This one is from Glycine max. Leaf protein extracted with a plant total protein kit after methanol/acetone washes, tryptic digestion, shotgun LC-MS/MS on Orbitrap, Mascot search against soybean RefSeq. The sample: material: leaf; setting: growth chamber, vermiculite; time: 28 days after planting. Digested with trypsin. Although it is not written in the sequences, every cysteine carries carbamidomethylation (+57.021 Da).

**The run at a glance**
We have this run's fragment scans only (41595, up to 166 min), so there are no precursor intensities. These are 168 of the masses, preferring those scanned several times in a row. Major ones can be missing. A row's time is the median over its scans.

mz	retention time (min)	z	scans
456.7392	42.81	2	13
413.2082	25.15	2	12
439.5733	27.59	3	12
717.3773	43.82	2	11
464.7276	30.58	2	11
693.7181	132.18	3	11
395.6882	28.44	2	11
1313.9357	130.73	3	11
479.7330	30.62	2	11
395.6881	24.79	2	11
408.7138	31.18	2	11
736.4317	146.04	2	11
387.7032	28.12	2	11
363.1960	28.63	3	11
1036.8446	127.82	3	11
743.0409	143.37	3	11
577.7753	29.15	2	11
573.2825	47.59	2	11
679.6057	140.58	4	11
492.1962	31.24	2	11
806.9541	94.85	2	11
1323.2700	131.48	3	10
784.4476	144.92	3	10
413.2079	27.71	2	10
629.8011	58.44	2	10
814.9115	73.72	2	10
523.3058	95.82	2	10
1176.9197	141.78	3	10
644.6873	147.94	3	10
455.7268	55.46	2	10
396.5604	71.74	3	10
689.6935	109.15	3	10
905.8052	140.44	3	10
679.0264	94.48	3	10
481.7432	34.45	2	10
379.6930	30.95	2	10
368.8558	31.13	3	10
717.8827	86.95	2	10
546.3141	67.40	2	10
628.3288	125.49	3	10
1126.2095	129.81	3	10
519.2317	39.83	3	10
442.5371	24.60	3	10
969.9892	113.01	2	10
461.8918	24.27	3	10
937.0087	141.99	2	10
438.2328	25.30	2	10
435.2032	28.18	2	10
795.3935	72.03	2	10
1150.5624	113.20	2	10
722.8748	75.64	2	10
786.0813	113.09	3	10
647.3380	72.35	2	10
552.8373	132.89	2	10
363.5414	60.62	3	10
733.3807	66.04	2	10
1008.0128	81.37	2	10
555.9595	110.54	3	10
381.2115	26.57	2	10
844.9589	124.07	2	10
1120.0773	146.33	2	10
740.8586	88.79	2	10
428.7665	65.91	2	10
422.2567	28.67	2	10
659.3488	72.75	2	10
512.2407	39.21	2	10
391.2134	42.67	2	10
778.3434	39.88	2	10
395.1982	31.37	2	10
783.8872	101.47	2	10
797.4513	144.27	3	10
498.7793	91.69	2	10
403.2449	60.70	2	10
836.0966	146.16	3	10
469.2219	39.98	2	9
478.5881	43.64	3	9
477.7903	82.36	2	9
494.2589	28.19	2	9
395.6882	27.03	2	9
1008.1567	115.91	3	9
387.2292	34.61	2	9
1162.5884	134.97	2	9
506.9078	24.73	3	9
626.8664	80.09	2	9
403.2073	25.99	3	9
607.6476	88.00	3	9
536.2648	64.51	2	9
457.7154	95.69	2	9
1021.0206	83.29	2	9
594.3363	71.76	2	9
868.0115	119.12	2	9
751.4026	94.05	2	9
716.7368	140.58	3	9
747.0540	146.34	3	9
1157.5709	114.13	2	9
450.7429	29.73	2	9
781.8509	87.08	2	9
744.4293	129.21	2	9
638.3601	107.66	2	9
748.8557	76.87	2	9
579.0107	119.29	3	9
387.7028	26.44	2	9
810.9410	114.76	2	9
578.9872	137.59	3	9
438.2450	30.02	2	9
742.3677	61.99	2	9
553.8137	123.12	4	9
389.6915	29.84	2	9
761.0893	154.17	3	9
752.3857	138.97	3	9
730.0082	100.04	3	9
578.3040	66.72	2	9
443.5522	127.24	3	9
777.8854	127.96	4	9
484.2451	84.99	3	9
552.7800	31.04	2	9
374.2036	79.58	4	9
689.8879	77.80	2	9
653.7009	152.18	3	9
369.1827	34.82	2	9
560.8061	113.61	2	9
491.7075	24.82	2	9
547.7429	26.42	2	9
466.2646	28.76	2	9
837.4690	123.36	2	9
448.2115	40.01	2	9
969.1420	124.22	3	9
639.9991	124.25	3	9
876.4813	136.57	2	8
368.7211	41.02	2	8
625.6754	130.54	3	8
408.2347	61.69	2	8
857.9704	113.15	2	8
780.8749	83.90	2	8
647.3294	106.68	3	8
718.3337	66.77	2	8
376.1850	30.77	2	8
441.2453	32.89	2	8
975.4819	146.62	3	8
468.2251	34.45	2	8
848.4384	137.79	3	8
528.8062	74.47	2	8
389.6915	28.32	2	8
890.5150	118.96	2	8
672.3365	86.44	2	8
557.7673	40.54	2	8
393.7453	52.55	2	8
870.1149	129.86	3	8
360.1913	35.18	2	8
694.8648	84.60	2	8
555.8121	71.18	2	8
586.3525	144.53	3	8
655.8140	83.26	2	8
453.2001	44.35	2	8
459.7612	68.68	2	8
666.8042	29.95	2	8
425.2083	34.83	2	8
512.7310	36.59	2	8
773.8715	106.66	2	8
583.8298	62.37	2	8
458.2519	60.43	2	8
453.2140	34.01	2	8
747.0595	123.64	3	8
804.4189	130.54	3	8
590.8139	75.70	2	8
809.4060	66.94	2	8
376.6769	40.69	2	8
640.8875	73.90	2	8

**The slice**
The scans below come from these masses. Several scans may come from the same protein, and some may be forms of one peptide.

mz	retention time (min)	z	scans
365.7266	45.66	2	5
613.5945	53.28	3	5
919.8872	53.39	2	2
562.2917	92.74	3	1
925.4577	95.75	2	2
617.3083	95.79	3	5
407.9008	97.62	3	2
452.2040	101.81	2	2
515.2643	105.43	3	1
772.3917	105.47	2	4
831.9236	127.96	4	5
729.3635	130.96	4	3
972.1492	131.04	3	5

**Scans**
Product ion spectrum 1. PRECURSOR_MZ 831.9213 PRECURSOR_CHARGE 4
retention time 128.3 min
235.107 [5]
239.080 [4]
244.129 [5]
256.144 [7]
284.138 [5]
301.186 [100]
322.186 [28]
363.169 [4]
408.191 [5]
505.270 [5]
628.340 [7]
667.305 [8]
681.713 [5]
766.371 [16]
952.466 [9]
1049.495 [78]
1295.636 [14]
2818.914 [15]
Peptide call: GPAPLSLALAHCDIDDGKVVFVPWVETDFR
Match probability: 60%
Other contenders: none
Ion assignments: 322.186 -> y2, 667.305 -> y5, 766.371 -> y6, 1049.495 -> y8, 1295.636 -> y10, 505.270 -> b6-H2O, 256.144 -> internal PW-CO, 284.138 -> internal PW

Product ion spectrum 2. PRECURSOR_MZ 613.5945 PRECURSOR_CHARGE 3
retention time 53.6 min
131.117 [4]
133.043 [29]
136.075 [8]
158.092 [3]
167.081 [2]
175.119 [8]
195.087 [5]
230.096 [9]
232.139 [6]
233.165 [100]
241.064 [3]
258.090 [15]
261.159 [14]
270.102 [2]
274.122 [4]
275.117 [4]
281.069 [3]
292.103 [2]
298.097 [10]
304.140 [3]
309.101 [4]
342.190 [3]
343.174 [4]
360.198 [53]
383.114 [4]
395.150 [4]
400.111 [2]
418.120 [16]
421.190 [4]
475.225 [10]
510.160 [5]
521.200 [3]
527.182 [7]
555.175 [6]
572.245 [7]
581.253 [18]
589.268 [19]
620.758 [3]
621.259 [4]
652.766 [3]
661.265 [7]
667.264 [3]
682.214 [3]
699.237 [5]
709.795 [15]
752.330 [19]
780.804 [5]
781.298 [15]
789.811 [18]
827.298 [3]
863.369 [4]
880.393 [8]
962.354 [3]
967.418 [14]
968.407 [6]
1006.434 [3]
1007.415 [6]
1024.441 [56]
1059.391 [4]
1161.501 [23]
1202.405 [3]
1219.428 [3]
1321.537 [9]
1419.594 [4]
Peptide call: FICPCHGSQYNDQGR
Match probability: 99%
Other contenders: none
Ion assignments: 175.119 -> y1, 232.139 -> y2, 360.198 -> y3, 475.225 -> y4, 589.268 -> y5, 752.330 -> y6, 880.393 -> y7, 967.418 -> y8, 1024.441 -> y9, 1161.501 -> y10, 581.253 -> y10^2, 1321.537 -> y11, 661.265 -> y11^2, 709.795 -> y12^2, 789.811 -> y13^2, 261.159 -> b2, 421.190 -> b3, 158.092 -> y1-NH3, 342.190 -> y3-H2O, 343.174 -> y3-NH3, 572.245 -> y5-NH3, 863.369 -> y7-NH3, 1006.434 -> y9-H2O, 1007.415 -> y9-NH3, 780.804 -> y13-H2O^2, 781.298 -> y13-NH3^2, 233.165 -> a2, 195.087 -> internal HG, 230.096 -> internal CP-CO, 258.090 -> internal CP, 270.102 -> internal CH-CO, 274.122 -> internal IC, 298.097 -> internal CH, 395.150 -> internal PCH, 418.120 -> internal CPC, 521.200 -> internal QYND, 555.175 -> internal CPCH, 667.264 -> internal PCHGSQ, 133.043 -> imm(C(cam)), 136.075 -> imm(Y)

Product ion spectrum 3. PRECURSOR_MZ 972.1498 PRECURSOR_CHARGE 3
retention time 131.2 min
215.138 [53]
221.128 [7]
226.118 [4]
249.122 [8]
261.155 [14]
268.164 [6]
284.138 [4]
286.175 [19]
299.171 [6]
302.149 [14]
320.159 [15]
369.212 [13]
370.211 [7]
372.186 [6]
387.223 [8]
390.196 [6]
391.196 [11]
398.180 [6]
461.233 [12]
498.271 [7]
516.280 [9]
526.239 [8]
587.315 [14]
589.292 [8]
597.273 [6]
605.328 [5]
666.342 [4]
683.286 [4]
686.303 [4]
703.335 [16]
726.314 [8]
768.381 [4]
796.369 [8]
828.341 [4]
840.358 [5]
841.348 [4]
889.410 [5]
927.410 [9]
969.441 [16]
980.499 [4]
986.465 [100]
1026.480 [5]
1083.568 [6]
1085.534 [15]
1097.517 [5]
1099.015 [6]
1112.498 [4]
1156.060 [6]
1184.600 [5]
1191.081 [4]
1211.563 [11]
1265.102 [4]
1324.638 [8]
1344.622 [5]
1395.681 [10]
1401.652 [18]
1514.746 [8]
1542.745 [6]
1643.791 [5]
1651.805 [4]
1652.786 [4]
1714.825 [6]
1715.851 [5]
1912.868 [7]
Peptide call: TLATFAINAVCTHLGCVVPWNQAENK
Match probability: 99%
Other contenders: none
Ion assignments: 261.155 -> y2, 390.196 -> y3, 461.233 -> y4, 589.292 -> y5, 703.335 -> y6, 889.410 -> y7, 986.465 -> y8, 1085.534 -> y9, 1184.600 -> y10, 1344.622 -> y11, 1401.652 -> y12, 1514.746 -> y13, 1651.805 -> y14, 1912.868 -> y16, 1099.015 -> y19^2, 1191.081 -> y21^2, 215.138 -> b2, 286.175 -> b3, 387.223 -> b4, 605.328 -> b6, 372.186 -> y3-H2O, 686.303 -> y6-NH3, 969.441 -> y8-NH3, 268.164 -> b3-H2O, 369.212 -> b4-H2O, 516.280 -> b5-H2O, 587.315 -> b6-H2O, 221.128 -> internal TF-CO, 249.122 -> internal TF, 284.138 -> internal PW, 299.171 -> internal AIN, 302.149 -> internal ATF-H2O, 320.159 -> internal ATF, 391.196 -> internal ATFA, 398.180 -> internal PWN, 526.239 -> internal PWNQ, 597.273 -> internal PWNQA, 726.314 -> internal PWNQAE

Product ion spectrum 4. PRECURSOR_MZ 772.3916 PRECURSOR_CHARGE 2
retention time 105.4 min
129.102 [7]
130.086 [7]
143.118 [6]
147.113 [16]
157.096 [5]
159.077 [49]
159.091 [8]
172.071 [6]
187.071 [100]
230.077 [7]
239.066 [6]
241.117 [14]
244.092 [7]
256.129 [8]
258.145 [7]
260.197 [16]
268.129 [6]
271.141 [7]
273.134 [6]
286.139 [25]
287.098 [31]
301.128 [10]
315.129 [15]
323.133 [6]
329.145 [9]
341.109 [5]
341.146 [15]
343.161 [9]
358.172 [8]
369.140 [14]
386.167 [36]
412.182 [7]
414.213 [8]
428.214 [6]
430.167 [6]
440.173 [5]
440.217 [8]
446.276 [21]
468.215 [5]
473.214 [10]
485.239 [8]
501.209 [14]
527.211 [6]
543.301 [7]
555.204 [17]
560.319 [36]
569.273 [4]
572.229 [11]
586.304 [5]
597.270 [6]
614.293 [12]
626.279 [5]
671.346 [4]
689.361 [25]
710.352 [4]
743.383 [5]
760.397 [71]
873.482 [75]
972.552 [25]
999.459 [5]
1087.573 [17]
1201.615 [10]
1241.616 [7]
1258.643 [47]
Peptide call: DAVGNDVIAENWLK
Match probability: 99%
Other contenders: none
Ion assignments: 147.113 -> y1, 260.197 -> y2, 446.276 -> y3, 560.319 -> y4, 689.361 -> y5, 760.397 -> y6, 873.482 -> y7, 972.552 -> y8, 1087.573 -> y9, 1201.615 -> y10, 1258.643 -> y11, 187.071 -> b2, 286.139 -> b3, 343.161 -> b4, 572.229 -> b6, 129.102 -> y1-H2O, 130.086 -> y1-NH3, 671.346 -> y5-H2O, 1241.616 -> y11-NH3, 268.129 -> b3-H2O, 440.173 -> b5-NH3, 555.204 -> b6-NH3, 159.077 -> a2, 258.145 -> a3, 157.096 -> internal VG, 172.071 -> internal GN, 230.077 -> internal ND, 244.092 -> internal EN, 271.141 -> internal VGN, 273.134 -> internal NW-CO, 287.098 -> internal GND, 301.128 -> internal NW, 315.129 -> internal AEN, 329.145 -> internal NDV, 386.167 -> internal VGND, 414.213 -> internal NWL, 428.214 -> internal IAEN, 501.209 -> internal AENW, 159.091 -> imm(W)

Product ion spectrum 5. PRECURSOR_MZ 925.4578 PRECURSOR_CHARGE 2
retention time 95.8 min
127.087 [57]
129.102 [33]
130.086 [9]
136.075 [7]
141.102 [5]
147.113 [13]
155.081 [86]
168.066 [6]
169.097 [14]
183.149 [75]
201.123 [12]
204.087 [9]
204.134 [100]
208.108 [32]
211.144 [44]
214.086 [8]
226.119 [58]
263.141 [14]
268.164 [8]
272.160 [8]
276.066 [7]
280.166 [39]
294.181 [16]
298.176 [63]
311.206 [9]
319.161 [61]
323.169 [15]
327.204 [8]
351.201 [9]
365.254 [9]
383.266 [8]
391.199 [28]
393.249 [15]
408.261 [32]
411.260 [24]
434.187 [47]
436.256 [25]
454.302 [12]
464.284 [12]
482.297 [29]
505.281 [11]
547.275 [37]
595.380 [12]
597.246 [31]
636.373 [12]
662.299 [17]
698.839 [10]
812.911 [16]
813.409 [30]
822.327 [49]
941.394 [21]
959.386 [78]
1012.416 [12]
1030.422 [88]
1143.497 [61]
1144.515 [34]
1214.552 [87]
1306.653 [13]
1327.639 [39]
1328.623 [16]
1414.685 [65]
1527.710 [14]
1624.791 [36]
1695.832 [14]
Peptide call: GPAPLSLALAHCDIDDGK
Match probability: 99%
Other contenders: none
Ion assignments: 147.113 -> y1, 204.134 -> y2, 319.161 -> y3, 434.187 -> y4, 547.275 -> y5, 662.299 -> y6, 822.327 -> y7, 959.386 -> y8, 1030.422 -> y9, 1143.497 -> y10, 1214.552 -> y11, 1327.639 -> y12, 1414.685 -> y13, 1624.791 -> y15, 812.911 -> y15^2, 1695.832 -> y16, 155.081 -> b2, 226.119 -> b3, 323.169 -> b4, 436.256 -> b5, 636.373 -> b7, 129.102 -> y1-H2O, 130.086 -> y1-NH3, 1012.416 -> y9-H2O, 698.839 -> y13-H2O^2, 208.108 -> b3-H2O, 505.281 -> b6-H2O, 127.087 -> a2, 408.261 -> a5, 141.102 -> internal PA-CO, 169.097 -> internal PA, 183.149 -> internal PL-CO, 201.123 -> internal LS, 211.144 -> internal PL, 272.160 -> internal SLA, 276.066 -> internal CD, 280.166 -> internal PLS-H2O, 298.176 -> internal PLS, 411.260 -> internal PLSL, 482.297 -> internal PLSLA, 595.380 -> internal PLSLAL, 813.409 -> y15^2 13C

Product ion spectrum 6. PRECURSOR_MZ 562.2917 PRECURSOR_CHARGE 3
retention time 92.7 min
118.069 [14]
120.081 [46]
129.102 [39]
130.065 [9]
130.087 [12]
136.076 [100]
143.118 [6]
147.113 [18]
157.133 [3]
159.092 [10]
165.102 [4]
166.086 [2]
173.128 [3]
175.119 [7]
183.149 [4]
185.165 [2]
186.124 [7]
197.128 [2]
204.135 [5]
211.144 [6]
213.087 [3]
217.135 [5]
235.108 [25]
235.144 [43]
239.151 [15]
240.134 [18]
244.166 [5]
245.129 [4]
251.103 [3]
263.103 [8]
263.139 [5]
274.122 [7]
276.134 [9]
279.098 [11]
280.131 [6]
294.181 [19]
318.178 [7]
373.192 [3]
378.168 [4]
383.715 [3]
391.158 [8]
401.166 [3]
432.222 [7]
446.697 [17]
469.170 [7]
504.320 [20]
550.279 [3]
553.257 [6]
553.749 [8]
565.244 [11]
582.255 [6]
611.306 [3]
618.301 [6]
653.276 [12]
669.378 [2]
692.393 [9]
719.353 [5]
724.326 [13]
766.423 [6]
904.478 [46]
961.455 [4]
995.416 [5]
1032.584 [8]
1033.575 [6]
Peptide call: VYDFQKPDTSPLFK
Match probability: 99%
Other contenders: none
Ion assignments: 147.113 -> y1, 294.181 -> y2, 204.135 -> y3^2, 504.320 -> y4, 692.393 -> y6, 904.478 -> y8, 1032.584 -> y9, 263.139 -> b2, 378.168 -> b3, 129.102 -> y1-H2O, 130.087 -> y1-NH3, 245.129 -> b2-H2O, 235.144 -> a2, 183.149 -> internal PL-CO, 211.144 -> internal PL, 213.087 -> internal PD, 235.108 -> internal DF-CO, 251.103 -> internal YD-CO, 263.103 -> internal DF, 276.134 -> internal FQ, 279.098 -> internal YD, 391.158 -> internal DFQ, 401.166 -> internal PDTS, 611.306 -> internal PDTSPL, 120.081 -> imm(F), 136.076 -> imm(Y)

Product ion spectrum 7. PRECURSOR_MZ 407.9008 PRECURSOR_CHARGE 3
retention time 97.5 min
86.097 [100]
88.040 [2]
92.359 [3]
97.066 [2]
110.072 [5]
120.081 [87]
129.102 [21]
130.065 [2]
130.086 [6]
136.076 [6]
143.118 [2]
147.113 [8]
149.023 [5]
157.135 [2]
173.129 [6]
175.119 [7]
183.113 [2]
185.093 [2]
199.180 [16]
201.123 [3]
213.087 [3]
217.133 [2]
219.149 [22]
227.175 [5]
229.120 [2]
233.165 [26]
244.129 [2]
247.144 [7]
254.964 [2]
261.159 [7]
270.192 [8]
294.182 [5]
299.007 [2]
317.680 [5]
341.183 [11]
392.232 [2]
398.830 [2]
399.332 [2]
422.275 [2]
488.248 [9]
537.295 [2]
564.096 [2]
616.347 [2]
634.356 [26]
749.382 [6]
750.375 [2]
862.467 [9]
Peptide call: VFILDPDKFK
Match probability: 99%
Other contenders: none
Ion assignments: 147.113 -> y1, 294.182 -> y2, 422.275 -> y3, 634.356 -> y5, 317.680 -> y5^2, 749.382 -> y6, 862.467 -> y7, 247.144 -> b2, 129.102 -> y1-H2O, 130.086 -> y1-NH3, 616.347 -> y5-H2O, 219.149 -> a2, 185.093 -> internal DP-CO, 199.180 -> internal IL-CO, 201.123 -> internal LD-CO, 213.087 -> internal DP, 227.175 -> internal IL, 229.120 -> internal LD, 233.165 -> internal FI-CO, 244.129 -> internal DK, 261.159 -> internal FI, 341.183 -> internal PDK, 488.248 -> internal PDKF, 86.097 -> imm(L/I), 88.040 -> imm(D), 120.081 -> imm(F)

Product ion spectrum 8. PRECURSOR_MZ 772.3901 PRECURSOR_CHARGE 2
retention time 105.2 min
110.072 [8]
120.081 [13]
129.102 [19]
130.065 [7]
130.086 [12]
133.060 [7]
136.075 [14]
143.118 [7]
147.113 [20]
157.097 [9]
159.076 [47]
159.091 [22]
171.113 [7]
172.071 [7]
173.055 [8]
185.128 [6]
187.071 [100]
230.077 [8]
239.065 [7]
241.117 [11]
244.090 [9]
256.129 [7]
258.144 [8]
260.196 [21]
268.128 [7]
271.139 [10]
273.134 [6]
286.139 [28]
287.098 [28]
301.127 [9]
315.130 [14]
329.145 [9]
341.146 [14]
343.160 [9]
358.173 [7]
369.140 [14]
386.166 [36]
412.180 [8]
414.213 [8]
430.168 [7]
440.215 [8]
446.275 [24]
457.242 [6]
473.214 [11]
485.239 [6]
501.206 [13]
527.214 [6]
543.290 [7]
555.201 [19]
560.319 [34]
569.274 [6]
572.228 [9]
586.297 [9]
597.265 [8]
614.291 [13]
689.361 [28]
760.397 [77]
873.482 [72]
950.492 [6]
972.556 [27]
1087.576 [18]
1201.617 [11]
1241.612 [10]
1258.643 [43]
Same precursor as scan 4 and at about the same time. Recurring here: that scan's y4, y5, y6, y7, y8, y9, y10 and y11.
Peptide call: DAVGNDVIAENWLK
Match probability: 99%
Other contenders: none
Ion assignments: 147.113 -> y1, 260.196 -> y2, 446.275 -> y3, 560.319 -> y4, 689.361 -> y5, 760.397 -> y6, 873.482 -> y7, 972.556 -> y8, 1087.576 -> y9, 1201.617 -> y10, 1258.643 -> y11, 187.071 -> b2, 286.139 -> b3, 343.160 -> b4, 572.228 -> b6, 129.102 -> y1-H2O, 130.086 -> y1-NH3, 543.290 -> y4-NH3, 1241.612 -> y11-NH3, 268.128 -> b3-H2O, 555.201 -> b6-NH3, 159.076 -> a2, 258.144 -> a3, 143.118 -> internal AV-CO, 157.097 -> internal VG, 171.113 -> internal AV, 172.071 -> internal GN, 185.128 -> internal IA, 230.077 -> internal ND, 244.090 -> internal EN, 271.139 -> internal VGN, 273.134 -> internal NW-CO, 287.098 -> internal GND, 301.127 -> internal NW, 315.130 -> internal AEN, 329.145 -> internal NDV, 386.166 -> internal VGND, 414.213 -> internal NWL, 430.168 -> internal ENW, 501.206 -> internal AENW, 159.091 -> imm(W)

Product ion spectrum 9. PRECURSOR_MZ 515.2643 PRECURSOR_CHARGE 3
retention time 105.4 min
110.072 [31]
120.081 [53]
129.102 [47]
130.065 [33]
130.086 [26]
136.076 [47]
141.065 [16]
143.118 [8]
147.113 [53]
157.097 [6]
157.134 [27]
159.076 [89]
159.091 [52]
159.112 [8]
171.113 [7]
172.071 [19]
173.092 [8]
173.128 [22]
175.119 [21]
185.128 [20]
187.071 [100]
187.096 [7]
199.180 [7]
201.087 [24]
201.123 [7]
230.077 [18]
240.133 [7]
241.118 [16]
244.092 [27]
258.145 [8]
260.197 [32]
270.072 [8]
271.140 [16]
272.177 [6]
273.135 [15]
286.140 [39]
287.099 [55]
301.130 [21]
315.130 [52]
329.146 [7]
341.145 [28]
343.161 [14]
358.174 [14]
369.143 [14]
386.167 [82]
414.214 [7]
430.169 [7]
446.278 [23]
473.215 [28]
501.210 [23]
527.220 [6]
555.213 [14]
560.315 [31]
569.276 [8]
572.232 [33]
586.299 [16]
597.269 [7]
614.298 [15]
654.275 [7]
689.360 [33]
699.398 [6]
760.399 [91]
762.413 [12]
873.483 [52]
Same neutral mass as scan 4, in a different charge state and at about the same time. The peaks in common include scan 4's b6, y1, y2, y3, y4, y5, y6 and y7.
Peptide call: DAVGNDVIAENWLK
Match probability: 99%
Other contenders: none
Ion assignments: 147.113 -> y1, 260.197 -> y2, 446.278 -> y3, 560.315 -> y4, 689.360 -> y5, 760.399 -> y6, 873.483 -> y7, 187.071 -> b2, 286.140 -> b3, 343.161 -> b4, 572.232 -> b6, 129.102 -> y1-H2O, 130.086 -> y1-NH3, 654.275 -> b7-NH3, 159.076 -> a2, 258.145 -> a3, 143.118 -> internal AV-CO, 157.097 -> internal VG, 157.134 -> internal IA-CO, 171.113 -> internal AV, 172.071 -> internal GN, 173.092 -> internal AE-CO, 185.128 -> internal IA, 201.087 -> internal AE, 230.077 -> internal ND, 244.092 -> internal EN, 271.140 -> internal VGN, 273.135 -> internal NW-CO, 287.099 -> internal GND, 301.130 -> internal NW, 315.130 -> internal AEN, 329.146 -> internal NDV, 386.167 -> internal VGND, 414.214 -> internal NWL, 430.169 -> internal ENW, 501.210 -> internal AENW, 159.091 -> imm(W)

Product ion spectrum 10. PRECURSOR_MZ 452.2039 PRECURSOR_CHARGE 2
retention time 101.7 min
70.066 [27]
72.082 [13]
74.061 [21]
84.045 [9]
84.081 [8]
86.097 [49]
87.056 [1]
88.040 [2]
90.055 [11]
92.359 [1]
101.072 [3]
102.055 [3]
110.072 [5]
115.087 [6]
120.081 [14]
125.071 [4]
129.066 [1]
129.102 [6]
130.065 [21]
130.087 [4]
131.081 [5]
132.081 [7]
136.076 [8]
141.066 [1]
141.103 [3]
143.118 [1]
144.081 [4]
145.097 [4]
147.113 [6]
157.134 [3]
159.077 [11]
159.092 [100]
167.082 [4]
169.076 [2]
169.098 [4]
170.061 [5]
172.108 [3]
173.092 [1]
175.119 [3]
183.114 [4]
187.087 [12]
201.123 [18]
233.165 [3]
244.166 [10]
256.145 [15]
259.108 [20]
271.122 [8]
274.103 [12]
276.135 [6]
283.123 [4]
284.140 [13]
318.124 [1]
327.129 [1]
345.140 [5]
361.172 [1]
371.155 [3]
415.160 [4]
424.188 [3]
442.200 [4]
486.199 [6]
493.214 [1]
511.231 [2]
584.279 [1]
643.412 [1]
Peptide call: TGDAPWWA
Match probability: 99%
Other contenders: none
Ion assignments: 90.055 -> y1, 276.135 -> y2, 159.077 -> b2, 274.103 -> b3, 345.140 -> b4, 442.200 -> b5, 141.066 -> b2-H2O, 327.129 -> b4-H2O, 424.188 -> b5-H2O, 74.061 -> a1, 131.081 -> a2, 70.066 -> imm(P), 88.040 -> imm(D), 159.092 -> imm(W)

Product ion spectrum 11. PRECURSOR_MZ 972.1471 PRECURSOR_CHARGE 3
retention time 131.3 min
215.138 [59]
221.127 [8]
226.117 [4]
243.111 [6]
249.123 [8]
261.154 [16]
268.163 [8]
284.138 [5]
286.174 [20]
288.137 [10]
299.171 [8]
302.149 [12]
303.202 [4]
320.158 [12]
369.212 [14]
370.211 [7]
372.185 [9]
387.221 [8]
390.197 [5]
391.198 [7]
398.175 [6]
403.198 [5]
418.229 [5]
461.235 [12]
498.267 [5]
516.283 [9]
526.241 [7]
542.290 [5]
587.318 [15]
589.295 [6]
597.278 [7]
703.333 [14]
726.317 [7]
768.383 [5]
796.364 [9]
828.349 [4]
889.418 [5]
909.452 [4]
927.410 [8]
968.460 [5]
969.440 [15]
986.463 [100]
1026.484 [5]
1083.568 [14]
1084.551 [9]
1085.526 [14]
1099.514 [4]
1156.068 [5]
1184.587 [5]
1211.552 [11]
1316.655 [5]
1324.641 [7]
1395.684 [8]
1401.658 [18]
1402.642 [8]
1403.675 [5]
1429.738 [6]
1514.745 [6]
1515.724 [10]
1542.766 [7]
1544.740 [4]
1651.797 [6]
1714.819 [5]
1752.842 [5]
Same precursor as scan 3 and at about the same time. The peaks in common include that scan's y6, y7, y8, y9, y10, y12, y13 and y14.
Peptide call: TLATFAINAVCTHLGCVVPWNQAENK
Match probability: 99%
Other contenders: none
Ion assignments: 261.154 -> y2, 390.197 -> y3, 461.235 -> y4, 589.295 -> y5, 703.333 -> y6, 889.418 -> y7, 986.463 -> y8, 1085.526 -> y9, 1184.587 -> y10, 1401.658 -> y12, 1514.745 -> y13, 1651.797 -> y14, 1752.842 -> y15, 215.138 -> b2, 286.174 -> b3, 387.221 -> b4, 372.185 -> y3-H2O, 968.460 -> y8-H2O, 969.440 -> y8-NH3, 268.163 -> b3-H2O, 369.212 -> b4-H2O, 516.283 -> b5-H2O, 587.318 -> b6-H2O, 221.127 -> internal TF-CO, 249.123 -> internal TF, 284.138 -> internal PW, 299.171 -> internal AIN, 302.149 -> internal ATF-H2O, 320.158 -> internal ATF, 391.198 -> internal ATFA, 526.241 -> internal PWNQ, 597.278 -> internal PWNQA, 726.317 -> internal PWNQAE

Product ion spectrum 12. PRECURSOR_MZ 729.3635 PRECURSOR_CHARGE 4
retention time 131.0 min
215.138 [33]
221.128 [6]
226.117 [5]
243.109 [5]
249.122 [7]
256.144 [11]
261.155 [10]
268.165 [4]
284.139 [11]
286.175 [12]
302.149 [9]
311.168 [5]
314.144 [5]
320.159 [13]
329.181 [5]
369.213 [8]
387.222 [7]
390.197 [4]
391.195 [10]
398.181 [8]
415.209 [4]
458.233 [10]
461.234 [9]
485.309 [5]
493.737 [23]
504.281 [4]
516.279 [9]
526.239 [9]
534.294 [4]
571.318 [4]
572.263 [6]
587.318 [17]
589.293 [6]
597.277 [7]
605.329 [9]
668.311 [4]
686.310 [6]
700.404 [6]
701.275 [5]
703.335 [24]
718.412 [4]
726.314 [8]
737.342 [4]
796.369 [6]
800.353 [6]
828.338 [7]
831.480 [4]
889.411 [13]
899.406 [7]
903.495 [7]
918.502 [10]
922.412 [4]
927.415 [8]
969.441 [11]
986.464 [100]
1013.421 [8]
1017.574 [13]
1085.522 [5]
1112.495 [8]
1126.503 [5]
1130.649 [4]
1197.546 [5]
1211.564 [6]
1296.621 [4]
Same neutral mass as scan 3, in a different charge state and at about the same time. Recurring here: scan 3's b6, y2, y3, y4, y5, y6, y7 and y8.
Peptide call: TLATFAINAVCTHLGCVVPWNQAENK
Match probability: 99%
Other contenders: none
Ion assignments: 261.155 -> y2, 390.197 -> y3, 461.234 -> y4, 589.293 -> y5, 703.335 -> y6, 889.411 -> y7, 986.464 -> y8, 493.737 -> y8^2, 215.138 -> b2, 286.175 -> b3, 387.222 -> b4, 534.294 -> b5, 605.329 -> b6, 718.412 -> b7, 903.495 -> b9, 572.263 -> y5-NH3, 686.310 -> y6-NH3, 969.441 -> y8-NH3, 268.165 -> b3-H2O, 369.213 -> b4-H2O, 516.279 -> b5-H2O, 587.318 -> b6-H2O, 700.404 -> b7-H2O, 221.128 -> internal TF-CO, 243.109 -> internal NQ, 249.122 -> internal TF, 256.144 -> internal PW-CO, 284.139 -> internal PW, 302.149 -> internal ATF-H2O, 314.144 -> internal NQA, 320.159 -> internal ATF, 391.195 -> internal ATFA, 398.181 -> internal PWN, 526.239 -> internal PWNQ, 597.277 -> internal PWNQA, 726.314 -> internal PWNQAE
Another precursor seems to contribute: AVSAIVSFLLGPER/2 at m/z 729.92, with 329.181 -> b4, 458.233 -> y4, 571.318 -> y5, 918.502 -> y8, 1017.574 -> y9, 1130.649 -> y10

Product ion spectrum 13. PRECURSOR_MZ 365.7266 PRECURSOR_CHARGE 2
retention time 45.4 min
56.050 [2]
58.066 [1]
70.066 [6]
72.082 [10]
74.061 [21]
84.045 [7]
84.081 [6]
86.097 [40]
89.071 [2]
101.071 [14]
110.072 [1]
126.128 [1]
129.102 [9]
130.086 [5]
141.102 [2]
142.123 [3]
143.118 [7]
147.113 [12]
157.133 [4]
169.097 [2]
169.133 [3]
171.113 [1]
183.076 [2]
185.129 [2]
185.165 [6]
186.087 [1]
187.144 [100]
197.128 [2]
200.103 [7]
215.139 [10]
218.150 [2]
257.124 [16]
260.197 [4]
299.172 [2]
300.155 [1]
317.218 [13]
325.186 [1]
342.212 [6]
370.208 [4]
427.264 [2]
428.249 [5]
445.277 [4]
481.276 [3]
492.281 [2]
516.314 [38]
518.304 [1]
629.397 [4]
Peptide call: TLAQGLK
Match probability: 99%
Other contenders: none
Ion assignments: 147.113 -> y1, 260.197 -> y2, 317.218 -> y3, 445.277 -> y4, 516.314 -> y5, 629.397 -> y6, 215.139 -> b2, 129.102 -> y1-H2O, 130.086 -> y1-NH3, 427.264 -> y4-H2O, 428.249 -> y4-NH3, 197.128 -> b2-H2O, 74.061 -> a1, 187.144 -> a2, 143.118 -> internal GL-CO, 157.133 -> internal LA-CO, 171.113 -> internal GL, 185.129 -> internal LA, 186.087 -> internal QG, 200.103 -> internal AQ, 257.124 -> internal AQG, 299.172 -> internal QGL, 370.208 -> internal LAQG, 84.045 -> imm(Q-NH3), 84.081 -> imm(K-NH3), 86.097 -> imm(L/I), 101.071 -> imm(Q)

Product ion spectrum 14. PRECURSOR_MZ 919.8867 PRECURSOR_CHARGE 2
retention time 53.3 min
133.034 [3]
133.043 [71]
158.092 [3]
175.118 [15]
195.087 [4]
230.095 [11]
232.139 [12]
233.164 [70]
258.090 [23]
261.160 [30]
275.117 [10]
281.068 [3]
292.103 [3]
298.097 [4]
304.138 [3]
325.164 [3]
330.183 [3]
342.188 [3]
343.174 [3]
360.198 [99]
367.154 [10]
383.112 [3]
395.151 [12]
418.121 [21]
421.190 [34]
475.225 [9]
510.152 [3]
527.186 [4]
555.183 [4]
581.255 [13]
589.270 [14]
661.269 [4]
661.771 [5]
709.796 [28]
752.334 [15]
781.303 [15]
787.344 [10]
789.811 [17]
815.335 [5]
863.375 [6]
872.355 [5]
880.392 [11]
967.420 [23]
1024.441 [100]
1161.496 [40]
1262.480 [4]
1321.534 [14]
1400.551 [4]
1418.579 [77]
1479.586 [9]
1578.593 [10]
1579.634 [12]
Same neutral mass as scan 2, in a different charge state and at about the same time. The peaks in common include scan 2's y8, y9, y10, y10^2, y11, y11^2, y12^2 and y13^2.
Peptide call: FICPCHGSQYNDQGR
Match probability: 99%
Other contenders: none
Ion assignments: 175.118 -> y1, 232.139 -> y2, 360.198 -> y3, 475.225 -> y4, 589.270 -> y5, 752.334 -> y6, 880.392 -> y7, 967.420 -> y8, 1024.441 -> y9, 1161.496 -> y10, 581.255 -> y10^2, 1321.534 -> y11, 661.269 -> y11^2, 1418.579 -> y12, 709.796 -> y12^2, 1578.593 -> y13, 789.811 -> y13^2, 261.160 -> b2, 421.190 -> b3, 815.335 -> b6, 872.355 -> b7, 1479.586 -> b12, 158.092 -> y1-NH3, 342.188 -> y3-H2O, 343.174 -> y3-NH3, 863.375 -> y7-NH3, 781.303 -> y13-NH3^2, 233.164 -> a2, 195.087 -> internal HG, 230.095 -> internal CP-CO, 258.090 -> internal CP, 298.097 -> internal CH, 395.151 -> internal PCH, 418.121 -> internal CPC, 555.183 -> internal CPCH, 133.043 -> imm(C(cam)), 661.771 -> y11^2 13C

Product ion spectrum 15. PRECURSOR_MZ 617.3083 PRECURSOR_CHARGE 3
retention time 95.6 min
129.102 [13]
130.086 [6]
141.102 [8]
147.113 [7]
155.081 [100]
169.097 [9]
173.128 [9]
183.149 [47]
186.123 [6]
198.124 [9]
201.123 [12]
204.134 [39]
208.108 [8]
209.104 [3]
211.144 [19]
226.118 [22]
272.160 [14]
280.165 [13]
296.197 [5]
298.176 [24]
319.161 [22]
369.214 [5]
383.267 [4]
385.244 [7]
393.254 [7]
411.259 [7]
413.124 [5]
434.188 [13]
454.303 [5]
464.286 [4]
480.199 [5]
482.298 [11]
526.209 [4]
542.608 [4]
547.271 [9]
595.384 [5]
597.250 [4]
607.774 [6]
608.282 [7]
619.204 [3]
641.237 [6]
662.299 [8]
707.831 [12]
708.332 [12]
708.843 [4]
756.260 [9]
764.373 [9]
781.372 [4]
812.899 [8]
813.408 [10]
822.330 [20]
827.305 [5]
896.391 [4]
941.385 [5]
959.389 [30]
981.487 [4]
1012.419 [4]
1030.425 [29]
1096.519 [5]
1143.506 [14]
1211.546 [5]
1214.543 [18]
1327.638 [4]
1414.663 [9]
The same neutral mass as scan 5, at another charge and at about the same time. Recurring here: that scan's y7, y8, y9, y10, y11, y12, y13 and y15^2.
Peptide call: GPAPLSLALAHCDIDDGK
Match probability: 99%
Other contenders: none
Ion assignments: 147.113 -> y1, 204.134 -> y2, 319.161 -> y3, 434.188 -> y4, 547.271 -> y5, 662.299 -> y6, 822.330 -> y7, 959.389 -> y8, 480.199 -> y8^2, 1030.425 -> y9, 1143.506 -> y10, 1214.543 -> y11, 607.774 -> y11^2, 1327.638 -> y12, 1414.663 -> y13, 707.831 -> y13^2, 764.373 -> y14^2, 812.899 -> y15^2, 155.081 -> b2, 226.118 -> b3, 129.102 -> y1-H2O, 130.086 -> y1-NH3, 186.123 -> y2-H2O, 941.385 -> y8-H2O, 1012.419 -> y9-H2O, 208.108 -> b3-H2O, 198.124 -> a3, 141.102 -> internal PA-CO, 169.097 -> internal PA, 173.128 -> internal LS-CO, 183.149 -> internal PL-CO, 201.123 -> internal LS, 209.104 -> internal AH, 211.144 -> internal PL, 272.160 -> internal SLA, 280.165 -> internal PLS-H2O, 298.176 -> internal PLS, 369.214 -> internal APLS, 385.244 -> internal LSLA, 411.259 -> internal PLSL, 413.124 -> internal HCD, 482.298 -> internal PLSLA, 526.209 -> internal HCDI, 595.384 -> internal PLSLAL, 708.332 -> y13^2 13C

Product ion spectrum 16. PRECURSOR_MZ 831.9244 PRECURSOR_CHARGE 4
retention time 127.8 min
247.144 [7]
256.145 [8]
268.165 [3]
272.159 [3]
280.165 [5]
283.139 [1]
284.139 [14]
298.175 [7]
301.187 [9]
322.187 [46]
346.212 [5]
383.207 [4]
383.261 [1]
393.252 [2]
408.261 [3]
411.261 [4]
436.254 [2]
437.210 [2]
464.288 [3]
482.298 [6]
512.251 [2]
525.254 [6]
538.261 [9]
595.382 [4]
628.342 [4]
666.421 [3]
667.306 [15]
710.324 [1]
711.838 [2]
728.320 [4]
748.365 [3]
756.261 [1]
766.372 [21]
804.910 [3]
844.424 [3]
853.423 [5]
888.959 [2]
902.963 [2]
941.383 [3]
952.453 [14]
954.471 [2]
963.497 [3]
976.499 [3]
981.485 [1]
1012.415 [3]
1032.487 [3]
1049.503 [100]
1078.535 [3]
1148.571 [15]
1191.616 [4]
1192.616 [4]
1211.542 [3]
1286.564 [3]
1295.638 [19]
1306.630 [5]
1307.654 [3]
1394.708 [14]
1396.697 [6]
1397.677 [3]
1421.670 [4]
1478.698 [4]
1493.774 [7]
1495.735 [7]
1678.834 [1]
Peptide call: GPAPLSLALAHCDIDDGKVVFVPWVETDFR
Match probability: 90%
Other contenders: none
Ion assignments: 322.187 -> y2, 437.210 -> y3, 538.261 -> y4, 667.306 -> y5, 766.372 -> y6, 952.453 -> y7, 1049.503 -> y8, 525.254 -> y8^2, 1148.571 -> y9, 1295.638 -> y10, 1394.708 -> y11, 1493.774 -> y12, 436.254 -> b5, 963.497 -> b27^3, 748.365 -> y6-H2O, 408.261 -> a5, 247.144 -> internal VF, 256.145 -> internal PW-CO, 272.159 -> internal SLA, 280.165 -> internal PLS-H2O, 284.139 -> internal PW, 298.175 -> internal PLS, 346.212 -> internal VVF, 383.207 -> internal VPW, 411.261 -> internal PLSL, 482.298 -> internal PLSLA, 512.251 -> internal PWVE, 595.382 -> internal PLSLAL, 728.320 -> internal PWVETD

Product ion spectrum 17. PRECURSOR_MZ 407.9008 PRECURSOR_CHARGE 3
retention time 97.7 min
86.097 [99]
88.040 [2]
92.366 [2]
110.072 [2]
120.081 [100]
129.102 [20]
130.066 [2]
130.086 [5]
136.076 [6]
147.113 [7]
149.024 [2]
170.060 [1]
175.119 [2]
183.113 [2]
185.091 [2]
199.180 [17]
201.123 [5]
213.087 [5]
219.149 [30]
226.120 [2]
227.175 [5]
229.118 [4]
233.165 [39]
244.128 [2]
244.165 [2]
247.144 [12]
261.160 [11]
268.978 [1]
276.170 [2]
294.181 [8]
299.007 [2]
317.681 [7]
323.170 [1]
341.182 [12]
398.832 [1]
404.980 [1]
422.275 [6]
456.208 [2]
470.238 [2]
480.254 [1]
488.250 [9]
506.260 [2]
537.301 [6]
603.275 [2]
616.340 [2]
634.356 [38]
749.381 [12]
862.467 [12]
Same precursor as scan 7 and at about the same time. Recurring here: that scan's b2, y1, y2, y3, y5, y5^2, y6 and y7.
Peptide call: VFILDPDKFK
Match probability: 99%
Other contenders: none
Ion assignments: 147.113 -> y1, 294.181 -> y2, 422.275 -> y3, 537.301 -> y4, 634.356 -> y5, 317.681 -> y5^2, 749.381 -> y6, 862.467 -> y7, 247.144 -> b2, 129.102 -> y1-H2O, 130.086 -> y1-NH3, 276.170 -> y2-H2O, 616.340 -> y5-H2O, 219.149 -> a2, 185.091 -> internal DP-CO, 199.180 -> internal IL-CO, 201.123 -> internal LD-CO, 213.087 -> internal DP, 227.175 -> internal IL, 229.118 -> internal LD, 233.165 -> internal FI-CO, 244.128 -> internal DK, 261.160 -> internal FI, 341.182 -> internal PDK, 456.208 -> internal DPDK, 488.250 -> internal PDKF, 86.097 -> imm(L/I), 88.040 -> imm(D), 120.081 -> imm(F)

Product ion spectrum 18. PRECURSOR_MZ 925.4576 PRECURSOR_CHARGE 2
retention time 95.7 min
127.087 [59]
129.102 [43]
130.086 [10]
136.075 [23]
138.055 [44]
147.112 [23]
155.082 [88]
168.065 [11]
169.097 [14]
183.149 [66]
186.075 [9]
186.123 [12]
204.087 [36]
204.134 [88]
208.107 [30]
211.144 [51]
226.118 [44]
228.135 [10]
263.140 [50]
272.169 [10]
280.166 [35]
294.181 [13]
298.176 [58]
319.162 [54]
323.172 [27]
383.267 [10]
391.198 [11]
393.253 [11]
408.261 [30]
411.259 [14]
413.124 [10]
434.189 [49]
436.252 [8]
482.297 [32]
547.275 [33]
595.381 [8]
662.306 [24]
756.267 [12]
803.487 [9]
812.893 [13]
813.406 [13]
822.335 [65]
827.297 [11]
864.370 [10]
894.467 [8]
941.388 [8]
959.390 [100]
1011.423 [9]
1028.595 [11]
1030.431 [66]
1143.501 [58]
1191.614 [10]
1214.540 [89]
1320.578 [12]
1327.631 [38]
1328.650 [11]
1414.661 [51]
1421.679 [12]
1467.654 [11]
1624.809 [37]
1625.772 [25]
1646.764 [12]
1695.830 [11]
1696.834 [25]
Same precursor as scan 5 and at about the same time. The peaks in common include scan 5's y9, y10, y11, y12, y13, y15, y15^2 and y16.
Peptide call: GPAPLSLALAHCDIDDGK
Match probability: 99%
Other contenders: none
Ion assignments: 147.112 -> y1, 204.134 -> y2, 319.162 -> y3, 434.189 -> y4, 547.275 -> y5, 662.306 -> y6, 822.335 -> y7, 959.390 -> y8, 1030.431 -> y9, 1143.501 -> y10, 1214.540 -> y11, 1327.631 -> y12, 1414.661 -> y13, 1624.809 -> y15, 812.893 -> y15^2, 1695.830 -> y16, 155.082 -> b2, 226.118 -> b3, 323.172 -> b4, 436.252 -> b5, 1028.595 -> b11, 1646.764 -> b16, 129.102 -> y1-H2O, 130.086 -> y1-NH3, 186.123 -> y2-H2O, 941.388 -> y8-H2O, 208.107 -> b3-H2O, 127.087 -> a2, 408.261 -> a5, 169.097 -> internal PA, 183.149 -> internal PL-CO, 211.144 -> internal PL, 280.166 -> internal PLS-H2O, 298.176 -> internal PLS, 411.259 -> internal PLSL, 413.124 -> internal HCD, 482.297 -> internal PLSLA, 595.381 -> internal PLSLAL

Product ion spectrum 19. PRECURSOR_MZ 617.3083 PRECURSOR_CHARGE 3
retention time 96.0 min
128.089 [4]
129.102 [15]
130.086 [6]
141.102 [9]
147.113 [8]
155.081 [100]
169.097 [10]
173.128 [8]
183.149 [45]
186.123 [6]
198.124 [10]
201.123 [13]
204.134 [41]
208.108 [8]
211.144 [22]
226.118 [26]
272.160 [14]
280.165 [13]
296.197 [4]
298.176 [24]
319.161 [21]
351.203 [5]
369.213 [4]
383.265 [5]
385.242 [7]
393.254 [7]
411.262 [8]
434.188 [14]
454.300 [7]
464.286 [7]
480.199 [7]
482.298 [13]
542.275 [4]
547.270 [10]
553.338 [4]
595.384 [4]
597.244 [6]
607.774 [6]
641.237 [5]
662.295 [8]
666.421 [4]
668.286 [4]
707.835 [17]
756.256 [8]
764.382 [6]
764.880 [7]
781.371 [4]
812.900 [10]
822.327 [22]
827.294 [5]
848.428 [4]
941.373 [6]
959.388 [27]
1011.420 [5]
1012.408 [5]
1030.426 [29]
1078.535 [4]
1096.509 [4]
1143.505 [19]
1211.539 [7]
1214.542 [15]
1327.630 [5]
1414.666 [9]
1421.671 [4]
Same precursor as scan 15 and at about the same time. The peaks in common include that scan's y10, y11, y11^2, y12, y13, y13^2, y14^2 and y15^2.
Peptide call: GPAPLSLALAHCDIDDGK
Match probability: 99%
Other contenders: none
Ion assignments: 147.113 -> y1, 204.134 -> y2, 319.161 -> y3, 434.188 -> y4, 547.270 -> y5, 662.295 -> y6, 822.327 -> y7, 959.388 -> y8, 480.199 -> y8^2, 1030.426 -> y9, 1143.505 -> y10, 1214.542 -> y11, 607.774 -> y11^2, 1327.630 -> y12, 1414.666 -> y13, 707.835 -> y13^2, 764.382 -> y14^2, 812.900 -> y15^2, 542.275 -> y15^3, 848.428 -> y16^2, 155.081 -> b2, 226.118 -> b3, 129.102 -> y1-H2O, 130.086 -> y1-NH3, 186.123 -> y2-H2O, 941.373 -> y8-H2O, 1012.408 -> y9-H2O, 208.108 -> b3-H2O, 198.124 -> a3, 141.102 -> internal PA-CO, 169.097 -> internal PA, 173.128 -> internal LS-CO, 183.149 -> internal PL-CO, 201.123 -> internal LS, 211.144 -> internal PL, 272.160 -> internal SLA, 280.165 -> internal PLS-H2O, 298.176 -> internal PLS, 369.213 -> internal APLS, 385.242 -> internal LSLA, 411.262 -> internal PLSL, 482.298 -> internal PLSLA, 595.384 -> internal PLSLAL, 764.880 -> y14^2 13C

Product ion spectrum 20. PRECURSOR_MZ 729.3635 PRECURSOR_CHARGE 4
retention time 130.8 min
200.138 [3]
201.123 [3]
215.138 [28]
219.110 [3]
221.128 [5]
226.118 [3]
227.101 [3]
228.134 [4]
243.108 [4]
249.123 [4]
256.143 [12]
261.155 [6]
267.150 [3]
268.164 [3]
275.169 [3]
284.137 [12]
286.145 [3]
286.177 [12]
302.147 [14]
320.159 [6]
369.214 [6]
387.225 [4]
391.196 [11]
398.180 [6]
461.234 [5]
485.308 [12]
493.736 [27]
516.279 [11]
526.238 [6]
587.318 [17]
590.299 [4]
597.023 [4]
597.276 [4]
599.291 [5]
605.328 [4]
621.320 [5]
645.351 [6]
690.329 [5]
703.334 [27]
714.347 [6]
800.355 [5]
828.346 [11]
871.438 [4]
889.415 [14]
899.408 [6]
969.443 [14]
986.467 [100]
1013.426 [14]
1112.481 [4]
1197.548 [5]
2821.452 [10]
The same precursor as scan 12 and at about the same time. Recurring here: that scan's b4, b6, y2, y4, y6, y7, y8 and y8^2.
Peptide call: TLATFAINAVCTHLGCVVPWNQAENK
Match probability: 90%
Other contenders: none
Ion assignments: 261.155 -> y2, 461.234 -> y4, 703.334 -> y6, 889.415 -> y7, 986.467 -> y8, 493.736 -> y8^2, 215.138 -> b2, 286.177 -> b3, 387.225 -> b4, 605.328 -> b6, 286.145 -> y5-H2O^2, 969.443 -> y8-NH3, 268.164 -> b3-H2O, 369.214 -> b4-H2O, 516.279 -> b5-H2O, 587.318 -> b6-H2O, 200.138 -> internal IN-CO, 219.110 -> internal FA, 221.128 -> internal TF-CO, 228.134 -> internal IN, 243.108 -> internal NQ, 249.123 -> internal TF, 256.143 -> internal PW-CO, 284.137 -> internal PW, 302.147 -> internal ATF-H2O, 320.159 -> internal ATF, 391.196 -> internal ATFA, 398.180 -> internal PWN, 526.238 -> internal PWNQ, 597.276 -> internal PWNQA

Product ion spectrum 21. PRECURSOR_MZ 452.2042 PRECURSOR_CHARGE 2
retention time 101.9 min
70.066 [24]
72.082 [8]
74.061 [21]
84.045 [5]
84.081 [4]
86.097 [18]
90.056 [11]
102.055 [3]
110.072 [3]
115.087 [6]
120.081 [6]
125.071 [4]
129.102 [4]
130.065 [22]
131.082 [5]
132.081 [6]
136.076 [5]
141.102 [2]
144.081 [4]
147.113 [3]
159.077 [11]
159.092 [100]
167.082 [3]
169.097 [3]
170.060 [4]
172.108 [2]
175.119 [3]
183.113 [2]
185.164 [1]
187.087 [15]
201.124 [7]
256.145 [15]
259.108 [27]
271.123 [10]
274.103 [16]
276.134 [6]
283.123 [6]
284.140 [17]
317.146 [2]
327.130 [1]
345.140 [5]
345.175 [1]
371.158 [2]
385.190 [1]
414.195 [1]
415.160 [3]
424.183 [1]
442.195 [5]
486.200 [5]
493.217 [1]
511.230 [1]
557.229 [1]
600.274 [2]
Same precursor as scan 10 and at about the same time. Shared peaks include that scan's b2, b3, b4, b5, y1 and y2.
Peptide call: TGDAPWWA
Match probability: 99%
Other contenders: none
Ion assignments: 90.056 -> y1, 276.134 -> y2, 159.077 -> b2, 274.103 -> b3, 345.140 -> b4, 442.195 -> b5, 327.130 -> b4-H2O, 424.183 -> b5-H2O, 74.061 -> a1, 131.082 -> a2, 317.146 -> a4, 414.195 -> a5, 141.102 -> internal AP-CO, 169.097 -> internal AP, 256.145 -> internal PW-CO, 284.140 -> internal PW, 70.066 -> imm(P), 159.092 -> imm(W)

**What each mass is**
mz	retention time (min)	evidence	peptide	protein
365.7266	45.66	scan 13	TLAQGLK	a variant or close relative of plastoquinol--plastocyanin reductase (I1M3Y7)
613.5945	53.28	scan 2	FICPCHGSQYNDQGR	plastoquinol--plastocyanin reductase (I1M3Y7)
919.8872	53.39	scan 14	FICPCHGSQYNDQGR	plastoquinol--plastocyanin reductase (I1M3Y7)
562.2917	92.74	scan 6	VYDFQKPDTSPLFK	CYP72A67
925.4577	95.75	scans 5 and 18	GPAPLSLALAHCDIDDGK	plastoquinol--plastocyanin reductase (I1M3Y7)
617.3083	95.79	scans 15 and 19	GPAPLSLALAHCDIDDGK	plastoquinol--plastocyanin reductase (I1M3Y7)
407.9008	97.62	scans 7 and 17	VFILDPDKFK	CYP72A67
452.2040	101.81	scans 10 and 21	TGDAPWWA	plastoquinol--plastocyanin reductase (I1M3Y7)
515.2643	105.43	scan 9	DAVGNDVIAENWLK	plastoquinol--plastocyanin reductase (I1M3Y7)
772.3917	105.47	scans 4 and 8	DAVGNDVIAENWLK	plastoquinol--plastocyanin reductase (I1M3Y7)
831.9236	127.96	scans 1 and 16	GPAPLSLALAHCDIDDGKVVFVPWVETDFR	plastoquinol--plastocyanin reductase (I1M3Y7)
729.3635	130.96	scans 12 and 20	TLATFAINAVCTHLGCVVPWNQAENK	plastoquinol--plastocyanin reductase (I1M3Y7)
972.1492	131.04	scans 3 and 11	TLATFAINAVCTHLGCVVPWNQAENK	plastoquinol--plastocyanin reductase (I1M3Y7)

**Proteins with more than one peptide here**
- Scans 2, 3, 4, 5, 8, 9, 10, 11, 12, 13, 14, 15, 16, 18, 19, 20 and 21: 7 peptides of plastoquinol--plastocyanin reductase (LOC100799420, I1M3Y7) or of its close relatives. Scan 1 may belong here too.
- Scans 6, 7 and 17: 2 peptides of Cytochrome P450 monooxygenase (CYP72A67, I1KW78). These scans cover residues 124-133 and 139-152 of its 533 residues.